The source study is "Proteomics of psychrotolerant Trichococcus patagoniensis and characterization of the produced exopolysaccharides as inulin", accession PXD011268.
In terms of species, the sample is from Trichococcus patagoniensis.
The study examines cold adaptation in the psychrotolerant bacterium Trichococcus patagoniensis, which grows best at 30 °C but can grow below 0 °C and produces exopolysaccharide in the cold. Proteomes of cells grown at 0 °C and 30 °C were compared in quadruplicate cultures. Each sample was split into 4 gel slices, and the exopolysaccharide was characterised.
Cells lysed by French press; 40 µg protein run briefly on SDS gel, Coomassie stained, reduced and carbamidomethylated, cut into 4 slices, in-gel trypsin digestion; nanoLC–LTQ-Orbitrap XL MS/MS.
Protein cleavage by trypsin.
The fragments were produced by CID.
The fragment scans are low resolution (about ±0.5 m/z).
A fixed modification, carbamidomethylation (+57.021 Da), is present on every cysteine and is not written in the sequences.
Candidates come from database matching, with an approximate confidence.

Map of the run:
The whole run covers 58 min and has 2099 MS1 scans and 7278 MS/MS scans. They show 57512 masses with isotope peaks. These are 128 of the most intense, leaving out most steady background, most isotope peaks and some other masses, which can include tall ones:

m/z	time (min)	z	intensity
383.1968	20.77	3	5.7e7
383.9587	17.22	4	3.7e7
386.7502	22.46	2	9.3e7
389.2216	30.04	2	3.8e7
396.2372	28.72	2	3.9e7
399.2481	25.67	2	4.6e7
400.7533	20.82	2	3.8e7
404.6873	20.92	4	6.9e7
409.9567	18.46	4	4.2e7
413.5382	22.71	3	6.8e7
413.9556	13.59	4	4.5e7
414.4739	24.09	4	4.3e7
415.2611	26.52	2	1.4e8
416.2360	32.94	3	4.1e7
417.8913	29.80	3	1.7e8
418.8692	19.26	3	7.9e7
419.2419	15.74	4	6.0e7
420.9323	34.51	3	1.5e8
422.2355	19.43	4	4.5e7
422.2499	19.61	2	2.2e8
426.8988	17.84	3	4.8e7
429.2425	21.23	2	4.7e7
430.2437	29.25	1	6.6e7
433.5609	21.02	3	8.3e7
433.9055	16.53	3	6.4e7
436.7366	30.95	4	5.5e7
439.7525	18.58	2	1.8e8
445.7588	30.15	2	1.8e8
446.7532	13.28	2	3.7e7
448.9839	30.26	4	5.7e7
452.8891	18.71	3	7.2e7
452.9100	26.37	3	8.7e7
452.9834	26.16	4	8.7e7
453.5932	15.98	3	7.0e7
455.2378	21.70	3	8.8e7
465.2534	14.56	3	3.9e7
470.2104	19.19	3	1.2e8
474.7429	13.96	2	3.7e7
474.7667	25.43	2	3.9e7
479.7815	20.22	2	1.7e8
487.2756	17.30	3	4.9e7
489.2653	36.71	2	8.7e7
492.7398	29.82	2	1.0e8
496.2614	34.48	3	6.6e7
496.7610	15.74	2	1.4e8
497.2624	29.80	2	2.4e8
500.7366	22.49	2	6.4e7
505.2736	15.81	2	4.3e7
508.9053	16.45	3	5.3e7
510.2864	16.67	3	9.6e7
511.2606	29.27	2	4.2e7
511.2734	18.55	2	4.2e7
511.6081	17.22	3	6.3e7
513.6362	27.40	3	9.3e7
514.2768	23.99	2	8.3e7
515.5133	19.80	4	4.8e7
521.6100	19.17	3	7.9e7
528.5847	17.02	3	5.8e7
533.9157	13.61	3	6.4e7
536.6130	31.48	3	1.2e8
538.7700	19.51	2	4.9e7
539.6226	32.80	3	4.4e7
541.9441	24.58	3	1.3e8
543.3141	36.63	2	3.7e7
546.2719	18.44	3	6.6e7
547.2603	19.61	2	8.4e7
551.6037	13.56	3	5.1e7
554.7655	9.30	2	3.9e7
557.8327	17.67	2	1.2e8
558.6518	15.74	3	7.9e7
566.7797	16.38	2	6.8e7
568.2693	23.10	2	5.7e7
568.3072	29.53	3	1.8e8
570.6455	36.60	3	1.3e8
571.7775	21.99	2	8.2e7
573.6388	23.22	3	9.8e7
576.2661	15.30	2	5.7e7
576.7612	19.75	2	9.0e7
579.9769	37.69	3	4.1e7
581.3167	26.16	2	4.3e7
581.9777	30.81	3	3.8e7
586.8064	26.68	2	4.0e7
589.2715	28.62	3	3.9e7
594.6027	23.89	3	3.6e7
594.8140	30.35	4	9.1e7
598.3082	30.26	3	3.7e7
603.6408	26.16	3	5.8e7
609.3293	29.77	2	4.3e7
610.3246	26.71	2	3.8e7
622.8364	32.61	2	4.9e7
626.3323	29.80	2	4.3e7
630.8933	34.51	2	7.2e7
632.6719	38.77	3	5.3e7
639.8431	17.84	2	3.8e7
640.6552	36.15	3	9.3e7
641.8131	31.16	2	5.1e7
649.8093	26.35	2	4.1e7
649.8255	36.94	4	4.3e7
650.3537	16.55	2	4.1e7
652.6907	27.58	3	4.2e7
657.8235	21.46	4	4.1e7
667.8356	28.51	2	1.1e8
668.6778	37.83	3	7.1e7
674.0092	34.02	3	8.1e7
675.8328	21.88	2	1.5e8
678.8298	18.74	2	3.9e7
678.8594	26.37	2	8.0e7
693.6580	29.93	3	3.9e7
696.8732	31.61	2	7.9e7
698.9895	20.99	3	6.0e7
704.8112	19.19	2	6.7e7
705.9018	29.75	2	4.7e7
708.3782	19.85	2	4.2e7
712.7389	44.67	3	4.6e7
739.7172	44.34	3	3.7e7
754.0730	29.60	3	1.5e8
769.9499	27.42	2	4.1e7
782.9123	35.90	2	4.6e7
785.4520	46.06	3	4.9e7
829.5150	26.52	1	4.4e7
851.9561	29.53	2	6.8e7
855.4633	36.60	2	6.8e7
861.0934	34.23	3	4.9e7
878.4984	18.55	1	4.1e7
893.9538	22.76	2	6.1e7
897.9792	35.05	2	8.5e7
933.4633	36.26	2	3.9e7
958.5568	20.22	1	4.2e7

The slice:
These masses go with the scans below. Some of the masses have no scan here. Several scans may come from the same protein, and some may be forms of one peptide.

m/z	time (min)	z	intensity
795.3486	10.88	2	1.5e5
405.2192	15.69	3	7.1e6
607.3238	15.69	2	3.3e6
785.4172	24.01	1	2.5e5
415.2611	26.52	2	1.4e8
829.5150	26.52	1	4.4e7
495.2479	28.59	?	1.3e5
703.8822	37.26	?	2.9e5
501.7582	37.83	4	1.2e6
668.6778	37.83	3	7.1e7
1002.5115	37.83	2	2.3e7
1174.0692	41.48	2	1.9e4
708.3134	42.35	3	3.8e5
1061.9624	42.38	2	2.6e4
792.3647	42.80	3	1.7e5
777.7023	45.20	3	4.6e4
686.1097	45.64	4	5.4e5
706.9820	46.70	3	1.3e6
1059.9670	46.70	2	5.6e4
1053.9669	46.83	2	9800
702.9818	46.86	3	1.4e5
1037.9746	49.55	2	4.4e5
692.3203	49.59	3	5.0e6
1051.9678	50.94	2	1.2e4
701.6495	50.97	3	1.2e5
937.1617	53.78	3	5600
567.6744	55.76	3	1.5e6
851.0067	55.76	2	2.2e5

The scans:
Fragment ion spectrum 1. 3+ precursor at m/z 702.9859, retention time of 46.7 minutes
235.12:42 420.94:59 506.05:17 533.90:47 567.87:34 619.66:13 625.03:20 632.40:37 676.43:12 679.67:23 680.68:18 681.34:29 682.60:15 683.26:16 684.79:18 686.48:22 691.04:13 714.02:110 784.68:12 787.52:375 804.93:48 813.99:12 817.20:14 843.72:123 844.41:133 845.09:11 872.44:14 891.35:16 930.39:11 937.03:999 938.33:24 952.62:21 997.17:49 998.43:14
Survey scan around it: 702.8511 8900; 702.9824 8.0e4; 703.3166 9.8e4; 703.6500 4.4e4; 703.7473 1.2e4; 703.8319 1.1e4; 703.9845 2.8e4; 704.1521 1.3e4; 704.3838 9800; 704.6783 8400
Best match: AM[+31.9898]WLFYEHPESDFFGAK, 85% / something else, 15%
From: Aldehyde-alcohol dehydrogenase (C8U37_1337, A0A2T5I843)
Peak identities: 567.87 = y10^2, 632.40 = y11^2, 714.02 = y12^2, 787.52 = y13^2, 937.03 = y15^2, 625.03 = y15^3, 679.67 = y16^3, 235.12 = b2, 420.94 = b3, 681.34 = b5, 844.41 = b6, 843.72 = b13^2 or y14^2

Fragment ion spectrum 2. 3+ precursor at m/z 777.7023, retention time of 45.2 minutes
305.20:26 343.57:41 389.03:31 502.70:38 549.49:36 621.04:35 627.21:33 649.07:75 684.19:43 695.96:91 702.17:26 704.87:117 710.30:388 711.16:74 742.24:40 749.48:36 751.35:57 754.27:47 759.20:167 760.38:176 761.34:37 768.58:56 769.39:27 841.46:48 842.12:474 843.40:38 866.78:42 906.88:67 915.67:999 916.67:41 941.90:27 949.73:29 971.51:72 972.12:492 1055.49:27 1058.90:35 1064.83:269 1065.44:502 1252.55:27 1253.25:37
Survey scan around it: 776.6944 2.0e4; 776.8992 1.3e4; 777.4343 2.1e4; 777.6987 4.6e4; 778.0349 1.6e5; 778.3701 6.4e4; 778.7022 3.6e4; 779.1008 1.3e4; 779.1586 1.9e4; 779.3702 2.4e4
Best match: AMWLFYEHPESDFFGAKQK, 99%
From: Aldehyde-alcohol dehydrogenase (C8U37_1337, A0A2T5I843)
Peak identities: 627.21 = y11^2, 695.96 = y12^2, 760.38 = y13^2, 842.12 = y14^2, 915.67 = y15^2, 972.12 = y16^2, 1065.44 = y17^2, 710.30 = y17^3, 389.03 = b3

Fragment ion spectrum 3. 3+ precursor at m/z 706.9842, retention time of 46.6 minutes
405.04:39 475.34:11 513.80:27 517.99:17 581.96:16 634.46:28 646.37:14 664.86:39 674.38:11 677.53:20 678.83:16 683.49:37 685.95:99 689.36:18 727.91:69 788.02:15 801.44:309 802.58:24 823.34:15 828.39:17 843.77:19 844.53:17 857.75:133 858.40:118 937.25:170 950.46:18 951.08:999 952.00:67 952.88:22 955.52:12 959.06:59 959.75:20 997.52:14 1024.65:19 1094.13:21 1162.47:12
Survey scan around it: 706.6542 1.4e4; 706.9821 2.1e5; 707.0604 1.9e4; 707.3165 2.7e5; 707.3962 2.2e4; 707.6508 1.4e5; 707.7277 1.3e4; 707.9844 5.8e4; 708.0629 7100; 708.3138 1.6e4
Best match: AM[+15.9949]WLFYEHPES[+27.9949]DFFGAK, 70% / something else, 30%
From: Aldehyde-alcohol dehydrogenase (C8U37_1337, A0A2T5I843), if the peptide is right
Peak identities: 727.91 = y12^2, 801.44 = y13^2, 857.75 = y14^2, 664.86 = b5, 1094.13 = b8, 951.08 = y15^2 or b15^2

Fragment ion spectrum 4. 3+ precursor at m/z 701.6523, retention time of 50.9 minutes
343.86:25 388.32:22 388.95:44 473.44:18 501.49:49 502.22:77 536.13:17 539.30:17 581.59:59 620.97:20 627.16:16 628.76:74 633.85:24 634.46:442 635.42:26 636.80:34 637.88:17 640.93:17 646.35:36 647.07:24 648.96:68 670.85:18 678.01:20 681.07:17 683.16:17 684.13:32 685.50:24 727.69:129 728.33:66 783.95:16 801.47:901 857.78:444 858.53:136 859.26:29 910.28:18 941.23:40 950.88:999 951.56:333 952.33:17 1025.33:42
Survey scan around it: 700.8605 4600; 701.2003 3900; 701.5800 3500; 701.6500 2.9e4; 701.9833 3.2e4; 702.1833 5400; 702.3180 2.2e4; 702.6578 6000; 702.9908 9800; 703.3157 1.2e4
Relative to scan 2, the neutral mass is about 228.15 Da lighter. Shared peaks include that scan's b3. Moved by the same mass, divided by the ion's charge: that scan's y12^2 to 581.59 (y10^2 here), y13^2 to 646.35 (y11^2 here), y14^2 to 727.69 (y12^2 here), y15^2 to 801.47 (y13^2 here), y16^2 to 857.78 (y14^2 here).
Best match: AMWLFYEHPES[+27.9949]DFFGAK, 85% / something else, 15%
From: Aldehyde-alcohol dehydrogenase (C8U37_1337, A0A2T5I843)
Peak identities: 684.13 = y6, 1025.33 = y9, 581.59 = y10^2, 646.35 = y11^2, 727.69 = y12^2, 801.47 = y13^2, 857.78 = y14^2, 950.88 = y15^2, 634.46 = y15^3, 388.95 = b3, 502.22 = b4, 941.23 = b7

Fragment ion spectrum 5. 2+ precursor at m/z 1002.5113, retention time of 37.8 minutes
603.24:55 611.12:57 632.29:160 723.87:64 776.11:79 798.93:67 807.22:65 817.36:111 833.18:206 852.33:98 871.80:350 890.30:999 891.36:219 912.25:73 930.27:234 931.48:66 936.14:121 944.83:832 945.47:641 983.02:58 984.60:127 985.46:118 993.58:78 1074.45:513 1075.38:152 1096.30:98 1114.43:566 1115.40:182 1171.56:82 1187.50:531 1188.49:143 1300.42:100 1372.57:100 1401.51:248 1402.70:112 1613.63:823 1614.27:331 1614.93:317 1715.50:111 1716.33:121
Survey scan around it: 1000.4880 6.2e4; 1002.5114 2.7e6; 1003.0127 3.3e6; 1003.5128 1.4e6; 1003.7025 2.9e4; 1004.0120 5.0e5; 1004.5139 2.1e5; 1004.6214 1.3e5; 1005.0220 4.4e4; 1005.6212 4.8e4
Best match: DFKPDTIIAIGGGSPMDAAK, 99%
From: Aldehyde-alcohol dehydrogenase (C8U37_1337, A0A2T5I843)
Peak identities: 632.29 = y6, 776.11 = y8, 833.18 = y9, 890.30 = y10, 1074.45 = y12, 1187.50 = y13, 1300.42 = y14, 1401.51 = y15, 1613.63 = y17, 807.22 = y17^2, 871.80 = y18^2, 944.83 = y19^2, 603.24 = b5, 817.36 = b7, 930.27 = b8, 1114.43 = b10, 1171.56 = b11, 1372.57 = b14, 1715.50 = b17, 936.14 = y19-H2O^2, 912.25 = b8-H2O, 984.60 = b9-NH3, 993.58 = precursor-H2O^2, 891.36 = y10 M+1, 1075.38 = y12 M+1, 1115.40 = b10 M+1, 1188.49 = y13 M+1, 1402.70 = y15 M+1, 1716.33 = b17 M+1

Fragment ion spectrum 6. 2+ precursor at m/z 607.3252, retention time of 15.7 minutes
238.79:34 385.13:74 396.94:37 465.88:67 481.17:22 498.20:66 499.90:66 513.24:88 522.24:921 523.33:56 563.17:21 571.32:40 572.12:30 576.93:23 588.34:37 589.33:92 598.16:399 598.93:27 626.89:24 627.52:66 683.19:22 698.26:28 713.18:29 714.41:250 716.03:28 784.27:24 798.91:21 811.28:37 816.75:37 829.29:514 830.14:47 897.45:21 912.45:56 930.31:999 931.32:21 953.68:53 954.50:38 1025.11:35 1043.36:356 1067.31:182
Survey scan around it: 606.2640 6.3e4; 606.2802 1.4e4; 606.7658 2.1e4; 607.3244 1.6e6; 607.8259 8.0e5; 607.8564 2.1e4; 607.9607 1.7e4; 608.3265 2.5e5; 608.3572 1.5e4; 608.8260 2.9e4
Best match: AVITDSETHIK, 99%
From: Aldehyde-alcohol dehydrogenase (C8U37_1337, A0A2T5I843)
Peak identities: 498.20 = y4, 714.41 = y6, 829.29 = y7, 930.31 = y8, 1043.36 = y9, 522.24 = y9^2, 385.13 = b4, 1067.31 = b10, 481.17 = y4-NH3, 811.28 = y7-H2O, 912.45 = y8-H2O, 513.24 = y9-H2O^2, 698.26 = b7-H2O, 598.16 = precursor-H2O^2, 830.14 = y7 M+1, 931.32 = y8 M+1

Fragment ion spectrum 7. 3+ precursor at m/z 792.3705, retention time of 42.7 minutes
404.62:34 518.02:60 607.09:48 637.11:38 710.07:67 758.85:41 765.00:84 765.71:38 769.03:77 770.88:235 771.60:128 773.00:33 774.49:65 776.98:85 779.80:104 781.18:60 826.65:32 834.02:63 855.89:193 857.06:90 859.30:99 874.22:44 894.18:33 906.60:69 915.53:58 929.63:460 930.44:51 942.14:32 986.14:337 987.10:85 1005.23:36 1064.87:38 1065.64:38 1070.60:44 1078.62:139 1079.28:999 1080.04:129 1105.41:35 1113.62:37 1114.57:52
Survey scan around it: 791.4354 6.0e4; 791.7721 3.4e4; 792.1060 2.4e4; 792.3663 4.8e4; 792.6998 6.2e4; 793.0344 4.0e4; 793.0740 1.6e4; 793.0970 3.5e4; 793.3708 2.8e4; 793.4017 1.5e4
Best match: AM[+15.9949]WLFYEHPES[+27.9949]DFFGAKQK, 30% / something else, 70%
From: Aldehyde-alcohol dehydrogenase (C8U37_1337, A0A2T5I843), if the peptide is right
Peak identities: 774.49 = y13^2, 855.89 = y14^2, 929.63 = y15^2, 986.14 = y16^2, 1079.28 = y17^2

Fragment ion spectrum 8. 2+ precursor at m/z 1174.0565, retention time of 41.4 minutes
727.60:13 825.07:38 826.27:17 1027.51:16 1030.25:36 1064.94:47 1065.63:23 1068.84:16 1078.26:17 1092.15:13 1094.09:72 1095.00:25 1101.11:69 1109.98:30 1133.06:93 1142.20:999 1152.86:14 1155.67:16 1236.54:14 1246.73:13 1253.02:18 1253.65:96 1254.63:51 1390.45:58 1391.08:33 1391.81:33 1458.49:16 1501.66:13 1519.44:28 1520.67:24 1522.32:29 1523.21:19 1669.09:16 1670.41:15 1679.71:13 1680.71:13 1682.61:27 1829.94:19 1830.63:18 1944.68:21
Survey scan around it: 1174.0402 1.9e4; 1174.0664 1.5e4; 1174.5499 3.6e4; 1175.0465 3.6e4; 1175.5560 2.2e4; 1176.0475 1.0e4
Best match: AM[+15.9949]WLFYEHPESDFFGAKQK, 99%
From: Aldehyde-alcohol dehydrogenase (C8U37_1337, A0A2T5I843)
Peak identities: 825.07 = y7, 1253.65 = y11, 1390.45 = y12, 1519.44 = y13, 1682.61 = y14, 1064.94 = y17^2, 1094.09 = b8, 1522.32 = b12, 1944.68 = b16, 1101.11 = b18^2, 826.27 = y7 M+1, 1095.00 = b8 M+1, 1254.63 = y11 M+1, 1523.21 = b12 M+1

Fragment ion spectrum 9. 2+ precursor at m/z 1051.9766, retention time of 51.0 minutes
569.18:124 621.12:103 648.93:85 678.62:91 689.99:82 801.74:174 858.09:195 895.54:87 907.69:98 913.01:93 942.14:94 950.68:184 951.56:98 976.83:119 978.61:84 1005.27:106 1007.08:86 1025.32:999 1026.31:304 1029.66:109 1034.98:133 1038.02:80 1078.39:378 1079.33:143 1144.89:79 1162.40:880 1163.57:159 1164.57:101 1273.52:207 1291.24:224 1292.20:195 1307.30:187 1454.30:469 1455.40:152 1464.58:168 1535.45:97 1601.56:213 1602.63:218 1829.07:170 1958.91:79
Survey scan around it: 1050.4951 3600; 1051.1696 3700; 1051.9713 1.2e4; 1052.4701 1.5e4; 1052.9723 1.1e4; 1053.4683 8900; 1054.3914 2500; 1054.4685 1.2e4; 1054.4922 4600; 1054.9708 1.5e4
The same neutral mass as scan 4, at another charge and at about the same time. The peaks in common include scan 4's y9, y13^2, y14^2 and y15^2.
Best match: AMWLFYEHPES[+27.9949]DFFGAK, 85% / something else, 15%
From: Aldehyde-alcohol dehydrogenase (C8U37_1337, A0A2T5I843)
Peak identities: 569.18 = y5, 1025.32 = y9, 1162.40 = y10, 1454.30 = y12, 1601.56 = y13, 801.74 = y13^2, 858.09 = y14^2, 950.68 = y15^2, 1078.39 = b8, 1273.52 = y11-H2O, 621.12 = a5, 1026.31 = y9 M+1, 1079.33 = b8 M+1, 1163.57 = y10 M+1, 1455.40 = y12 M+1, 1602.63 = y13 M+1

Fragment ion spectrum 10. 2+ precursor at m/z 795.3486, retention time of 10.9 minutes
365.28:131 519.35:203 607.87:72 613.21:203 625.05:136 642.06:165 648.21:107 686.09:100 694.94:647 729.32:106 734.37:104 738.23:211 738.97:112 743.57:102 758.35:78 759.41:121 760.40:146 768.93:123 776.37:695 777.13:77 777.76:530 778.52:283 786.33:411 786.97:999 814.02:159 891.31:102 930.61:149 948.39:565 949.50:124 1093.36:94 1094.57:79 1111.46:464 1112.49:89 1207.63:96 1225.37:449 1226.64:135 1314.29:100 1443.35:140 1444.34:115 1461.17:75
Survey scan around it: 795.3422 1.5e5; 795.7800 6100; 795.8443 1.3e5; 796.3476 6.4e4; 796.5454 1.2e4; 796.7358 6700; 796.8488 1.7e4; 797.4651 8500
Best match: NSYNYGDQESREK, 99%
From: Aldehyde-alcohol dehydrogenase (C8U37_1337, A0A2T5I843)
Peak identities: 519.35 = y4, 648.21 = y5, 776.37 = y6, 891.31 = y7, 948.39 = y8, 1111.46 = y9, 1225.37 = y10, 613.21 = y10^2, 694.94 = y11^2, 738.23 = y12^2, 365.28 = b3, 642.06 = b5, 814.02 = b7, 1314.29 = b11, 1443.35 = b12, 758.35 = y6-H2O, 759.41 = y6-NH3, 1093.36 = y9-H2O, 1207.63 = y10-H2O, 729.32 = y12-H2O^2, 625.05 = b5-NH3, 786.33 = precursor-H2O^2, 949.50 = y8 M+1, 1112.49 = y9 M+1, 1444.34 = b12 M+1

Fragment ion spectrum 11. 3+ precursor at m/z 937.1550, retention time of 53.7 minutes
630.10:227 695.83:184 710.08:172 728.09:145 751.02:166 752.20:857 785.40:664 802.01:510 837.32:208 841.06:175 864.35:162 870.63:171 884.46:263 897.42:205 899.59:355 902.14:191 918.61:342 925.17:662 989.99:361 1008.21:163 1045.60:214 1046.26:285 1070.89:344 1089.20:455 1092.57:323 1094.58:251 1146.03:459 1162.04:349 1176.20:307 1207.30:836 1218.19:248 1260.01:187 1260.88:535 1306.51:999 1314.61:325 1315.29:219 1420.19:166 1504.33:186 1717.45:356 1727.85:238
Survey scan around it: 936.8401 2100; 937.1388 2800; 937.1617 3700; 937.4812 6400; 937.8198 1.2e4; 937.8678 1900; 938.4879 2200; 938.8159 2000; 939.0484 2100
Best match: YPLADYALTPDVAIVDPQFVYS[+27.9949]VPK, 35% / something else, 65%
From: Aldehyde-alcohol dehydrogenase (C8U37_1337, A0A2T5I843), if the peptide is right
Peak identities: 1092.57 = y9, 1207.30 = y10, 1306.51 = y11, 710.08 = y12^2, 695.83 = b13^2, 752.20 = b14^2, 802.01 = b15^2, 1717.45 = b16, 1045.60 = b19^2, 1176.20 = b21^2, 1008.21 = b9 or y18^2

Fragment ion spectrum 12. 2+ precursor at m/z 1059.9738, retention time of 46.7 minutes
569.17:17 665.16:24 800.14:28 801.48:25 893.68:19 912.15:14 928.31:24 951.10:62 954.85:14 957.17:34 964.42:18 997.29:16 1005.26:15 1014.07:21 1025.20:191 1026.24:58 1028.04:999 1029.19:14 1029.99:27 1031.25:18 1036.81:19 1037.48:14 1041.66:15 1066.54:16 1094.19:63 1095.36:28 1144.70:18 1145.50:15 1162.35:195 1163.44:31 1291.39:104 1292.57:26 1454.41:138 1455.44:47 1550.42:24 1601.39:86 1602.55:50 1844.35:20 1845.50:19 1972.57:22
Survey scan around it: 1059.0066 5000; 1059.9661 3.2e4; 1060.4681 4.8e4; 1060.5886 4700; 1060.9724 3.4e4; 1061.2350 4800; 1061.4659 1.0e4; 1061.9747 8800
Against scan 9, this peptide measures about 15.99 Da heavier. Recurring here: scan 9's y5, y9, y10, y12, y13 and y13^2. Shifted by that mass: scan 9's b8 to 1094.19.
Best match: AM[+15.9949]WLFYEHPES[+27.9949]DFFGAK, 85% / something else, 15%
From: Aldehyde-alcohol dehydrogenase (C8U37_1337, A0A2T5I843)
Peak identities: 569.17 = y5, 928.31 = y8, 1025.20 = y9, 1162.35 = y10, 1291.39 = y11, 1454.41 = y12, 1601.39 = y13, 801.48 = y13^2, 665.16 = b5, 957.17 = b7, 1094.19 = b8, 1550.42 = b12, 1972.57 = b16, 800.14 = a6, 1026.24 = y9 M+1, 1095.36 = b8 M+1, 1163.44 = y10 M+1, 1292.57 = y11 M+1, 1455.44 = y12 M+1, 1602.55 = y13 M+1

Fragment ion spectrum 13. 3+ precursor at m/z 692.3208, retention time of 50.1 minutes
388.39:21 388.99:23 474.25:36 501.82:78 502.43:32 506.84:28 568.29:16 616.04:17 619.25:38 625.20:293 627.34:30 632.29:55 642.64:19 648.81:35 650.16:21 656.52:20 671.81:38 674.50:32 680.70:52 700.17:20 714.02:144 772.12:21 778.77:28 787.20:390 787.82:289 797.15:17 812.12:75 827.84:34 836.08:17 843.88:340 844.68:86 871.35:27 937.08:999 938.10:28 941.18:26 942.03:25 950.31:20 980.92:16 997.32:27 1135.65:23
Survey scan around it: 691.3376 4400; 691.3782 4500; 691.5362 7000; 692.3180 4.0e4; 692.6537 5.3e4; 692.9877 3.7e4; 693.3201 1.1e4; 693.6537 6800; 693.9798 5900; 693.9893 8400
Compared with scan 4, the neutral mass is about 27.99 Da lighter. The peaks in common include that scan's b3 and b7. Shifted by that mass, divided by the ion's charge: scan 4's y9 to 997.32, y11^2 to 632.29, y12^2 to 714.02, y13^2 to 787.20, y14^2 to 843.88.
Best match: AMWLFYEHPESDFFGAK, 99%
From: Aldehyde-alcohol dehydrogenase (C8U37_1337, A0A2T5I843)
Peak identities: 997.32 = y9, 632.29 = y11^2, 714.02 = y12^2, 787.20 = y13^2, 843.88 = y14^2, 937.08 = y15^2, 625.20 = y15^3, 388.99 = b3, 812.12 = b6, 941.18 = b7

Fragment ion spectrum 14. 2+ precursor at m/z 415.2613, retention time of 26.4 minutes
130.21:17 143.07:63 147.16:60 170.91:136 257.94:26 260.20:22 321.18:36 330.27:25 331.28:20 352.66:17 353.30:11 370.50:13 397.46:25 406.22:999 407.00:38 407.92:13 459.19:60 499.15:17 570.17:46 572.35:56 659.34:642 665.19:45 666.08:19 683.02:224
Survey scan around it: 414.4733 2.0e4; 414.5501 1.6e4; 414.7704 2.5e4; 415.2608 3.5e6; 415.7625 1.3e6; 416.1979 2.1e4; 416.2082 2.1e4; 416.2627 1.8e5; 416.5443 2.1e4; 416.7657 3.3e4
Best match: GLSLQAIK, 99%
From: Aldehyde-alcohol dehydrogenase (C8U37_1337, A0A2T5I843)
Peak identities: 147.16 = y1, 260.20 = y2, 459.19 = y4, 572.35 = y5, 659.34 = y6, 330.27 = y6^2, 170.91 = b2, 257.94 = b3, 499.15 = b5, 570.17 = b6, 683.02 = b7, 321.18 = y6-H2O^2, 665.19 = b7-H2O, 143.07 = a2, 406.22 = precursor-H2O^2, 666.08 = b7-H2O M+1

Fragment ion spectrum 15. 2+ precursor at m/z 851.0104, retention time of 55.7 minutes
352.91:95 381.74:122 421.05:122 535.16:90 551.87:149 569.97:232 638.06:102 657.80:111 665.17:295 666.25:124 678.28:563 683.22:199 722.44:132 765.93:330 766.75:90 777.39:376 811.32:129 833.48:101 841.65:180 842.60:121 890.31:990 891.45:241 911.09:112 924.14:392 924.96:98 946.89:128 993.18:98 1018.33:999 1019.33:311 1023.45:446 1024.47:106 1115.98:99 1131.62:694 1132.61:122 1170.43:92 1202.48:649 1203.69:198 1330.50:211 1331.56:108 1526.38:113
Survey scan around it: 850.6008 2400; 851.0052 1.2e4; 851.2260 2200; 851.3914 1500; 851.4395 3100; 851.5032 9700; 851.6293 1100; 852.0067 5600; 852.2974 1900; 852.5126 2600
Against scan 14, the neutral mass is about 871.50 Da heavier. Shared peaks include scan 14's b6 and b7. Shifted by that mass, divided by the ion's charge: scan 14's y1 to 1018.33 (y8 here), y2 to 1131.62 (y9 here), y4 to 1330.50 (y11 here), y6^2 to 765.93 (y13^2 here).
Best match: GLSLQAIKLVFENLR, 99%
From: Aldehyde-alcohol dehydrogenase (C8U37_1337, A0A2T5I843)
Peak identities: 678.28 = y5, 777.39 = y6, 890.31 = y7, 1018.33 = y8, 1131.62 = y9, 1202.48 = y10, 1330.50 = y11, 722.44 = y12^2, 765.93 = y13^2, 569.97 = b6, 683.22 = b7, 811.32 = b8, 924.14 = b9, 1023.45 = b10, 1170.43 = b11, 352.91 = b4-H2O, 665.17 = b7-H2O, 841.65 = precursor-H2O^2, 666.25 = b7-H2O M+1, 891.45 = y7 M+1, 924.96 = b9 M+1, 1019.33 = y8 M+1, 1024.47 = b10 M+1, 1132.61 = y9 M+1, 1331.56 = y11 M+1

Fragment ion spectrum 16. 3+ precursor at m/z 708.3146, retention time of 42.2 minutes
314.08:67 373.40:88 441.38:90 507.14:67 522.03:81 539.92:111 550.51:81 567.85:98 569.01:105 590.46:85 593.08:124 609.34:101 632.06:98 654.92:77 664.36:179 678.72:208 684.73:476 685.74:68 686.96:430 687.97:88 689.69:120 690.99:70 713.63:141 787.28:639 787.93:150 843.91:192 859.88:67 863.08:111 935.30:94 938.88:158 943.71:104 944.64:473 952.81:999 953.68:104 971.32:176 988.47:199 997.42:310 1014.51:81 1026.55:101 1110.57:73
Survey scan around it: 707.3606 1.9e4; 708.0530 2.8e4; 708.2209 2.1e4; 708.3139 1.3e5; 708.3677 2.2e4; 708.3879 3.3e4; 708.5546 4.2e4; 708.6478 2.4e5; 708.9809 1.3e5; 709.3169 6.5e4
Relative to scan 1, this peptide measures about 15.99 Da heavier. Shared peaks include that scan's y10^2, y11^2, y12^2 and y13^2. Moved by the same mass, divided by the ion's charge: that scan's y16^3 to 684.73.
Best match: AM[+15.9949]W[+31.9898]LFYEHPESDFFGAK, 90%
From: Aldehyde-alcohol dehydrogenase (C8U37_1337, A0A2T5I843)
Peak identities: 997.42 = y9, 567.85 = y10^2, 632.06 = y11^2, 713.63 = y12^2, 787.28 = y13^2, 843.91 = y14^2, 952.81 = y15^2, 1026.55 = y16^2, 684.73 = y16^3, 971.32 = b7-H2O

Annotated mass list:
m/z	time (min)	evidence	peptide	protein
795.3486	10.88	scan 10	NSYNYGDQESREK	Aldehyde-alcohol dehydrogenase (A0A2T5I843)
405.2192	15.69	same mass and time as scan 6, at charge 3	AVITDSETHIK	Aldehyde-alcohol dehydrogenase (A0A2T5I843)
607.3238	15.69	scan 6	AVITDSETHIK	Aldehyde-alcohol dehydrogenase (A0A2T5I843)
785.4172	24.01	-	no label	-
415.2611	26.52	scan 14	GLSLQAIK	Aldehyde-alcohol dehydrogenase (A0A2T5I843)
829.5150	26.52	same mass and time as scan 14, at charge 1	GLSLQAIK	Aldehyde-alcohol dehydrogenase (A0A2T5I843)
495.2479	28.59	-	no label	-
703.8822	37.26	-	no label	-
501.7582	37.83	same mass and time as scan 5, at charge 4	DFKPDTIIAIGGGSPMDAAK	Aldehyde-alcohol dehydrogenase (A0A2T5I843)
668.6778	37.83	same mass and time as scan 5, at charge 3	DFKPDTIIAIGGGSPMDAAK	Aldehyde-alcohol dehydrogenase (A0A2T5I843)
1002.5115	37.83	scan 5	DFKPDTIIAIGGGSPMDAAK	Aldehyde-alcohol dehydrogenase (A0A2T5I843)
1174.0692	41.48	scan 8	AM[+15.9949]WLFYEHPESDFFGAKQK	Aldehyde-alcohol dehydrogenase (A0A2T5I843)
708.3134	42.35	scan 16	AM[+15.9949]W[+31.9898]LFYEHPESDFFGAK	Aldehyde-alcohol dehydrogenase (A0A2T5I843)
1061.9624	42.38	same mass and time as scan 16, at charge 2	AM[+15.9949]W[+31.9898]LFYEHPESDFFGAK	Aldehyde-alcohol dehydrogenase (A0A2T5I843)
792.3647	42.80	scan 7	AM[+15.9949]WLFYEHPES[+27.9949]DFFGAKQK (only a guess)	Aldehyde-alcohol dehydrogenase (A0A2T5I843), if the peptide is right
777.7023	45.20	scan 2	AMWLFYEHPESDFFGAKQK	Aldehyde-alcohol dehydrogenase (A0A2T5I843)
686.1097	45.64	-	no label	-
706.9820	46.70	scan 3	AM[+15.9949]WLFYEHPES[+27.9949]DFFGAK (uncertain)	Aldehyde-alcohol dehydrogenase (A0A2T5I843), if the peptide is right
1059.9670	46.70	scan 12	AM[+15.9949]WLFYEHPES[+27.9949]DFFGAK	Aldehyde-alcohol dehydrogenase (A0A2T5I843)
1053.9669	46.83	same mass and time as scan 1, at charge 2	AM[+31.9898]WLFYEHPESDFFGAK	Aldehyde-alcohol dehydrogenase (A0A2T5I843)
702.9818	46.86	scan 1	AM[+31.9898]WLFYEHPESDFFGAK	Aldehyde-alcohol dehydrogenase (A0A2T5I843)
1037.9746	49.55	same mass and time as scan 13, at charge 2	AMWLFYEHPESDFFGAK	Aldehyde-alcohol dehydrogenase (A0A2T5I843)
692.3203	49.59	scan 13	AMWLFYEHPESDFFGAK	Aldehyde-alcohol dehydrogenase (A0A2T5I843)
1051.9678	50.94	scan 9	AMWLFYEHPES[+27.9949]DFFGAK	Aldehyde-alcohol dehydrogenase (A0A2T5I843)
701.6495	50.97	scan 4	AMWLFYEHPES[+27.9949]DFFGAK	Aldehyde-alcohol dehydrogenase (A0A2T5I843)
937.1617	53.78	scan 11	YPLADYALTPDVAIVDPQFVYS[+27.9949]VPK (only a guess)	Aldehyde-alcohol dehydrogenase (A0A2T5I843), if the peptide is right
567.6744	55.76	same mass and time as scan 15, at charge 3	GLSLQAIKLVFENLR	Aldehyde-alcohol dehydrogenase (A0A2T5I843)
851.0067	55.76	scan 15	GLSLQAIKLVFENLR	Aldehyde-alcohol dehydrogenase (A0A2T5I843)

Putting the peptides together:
- Scans 1, 2, 4, 5, 6, 8, 9, 10, 12, 13, 14, 15 and 16: 7 peptides of Aldehyde-alcohol dehydrogenase (C8U37_1337, A0A2T5I843). These scans cover residues 543-581, 617-627 and 681-708 of its 867 residues. Scans 3, 7 and 11 may belong here too.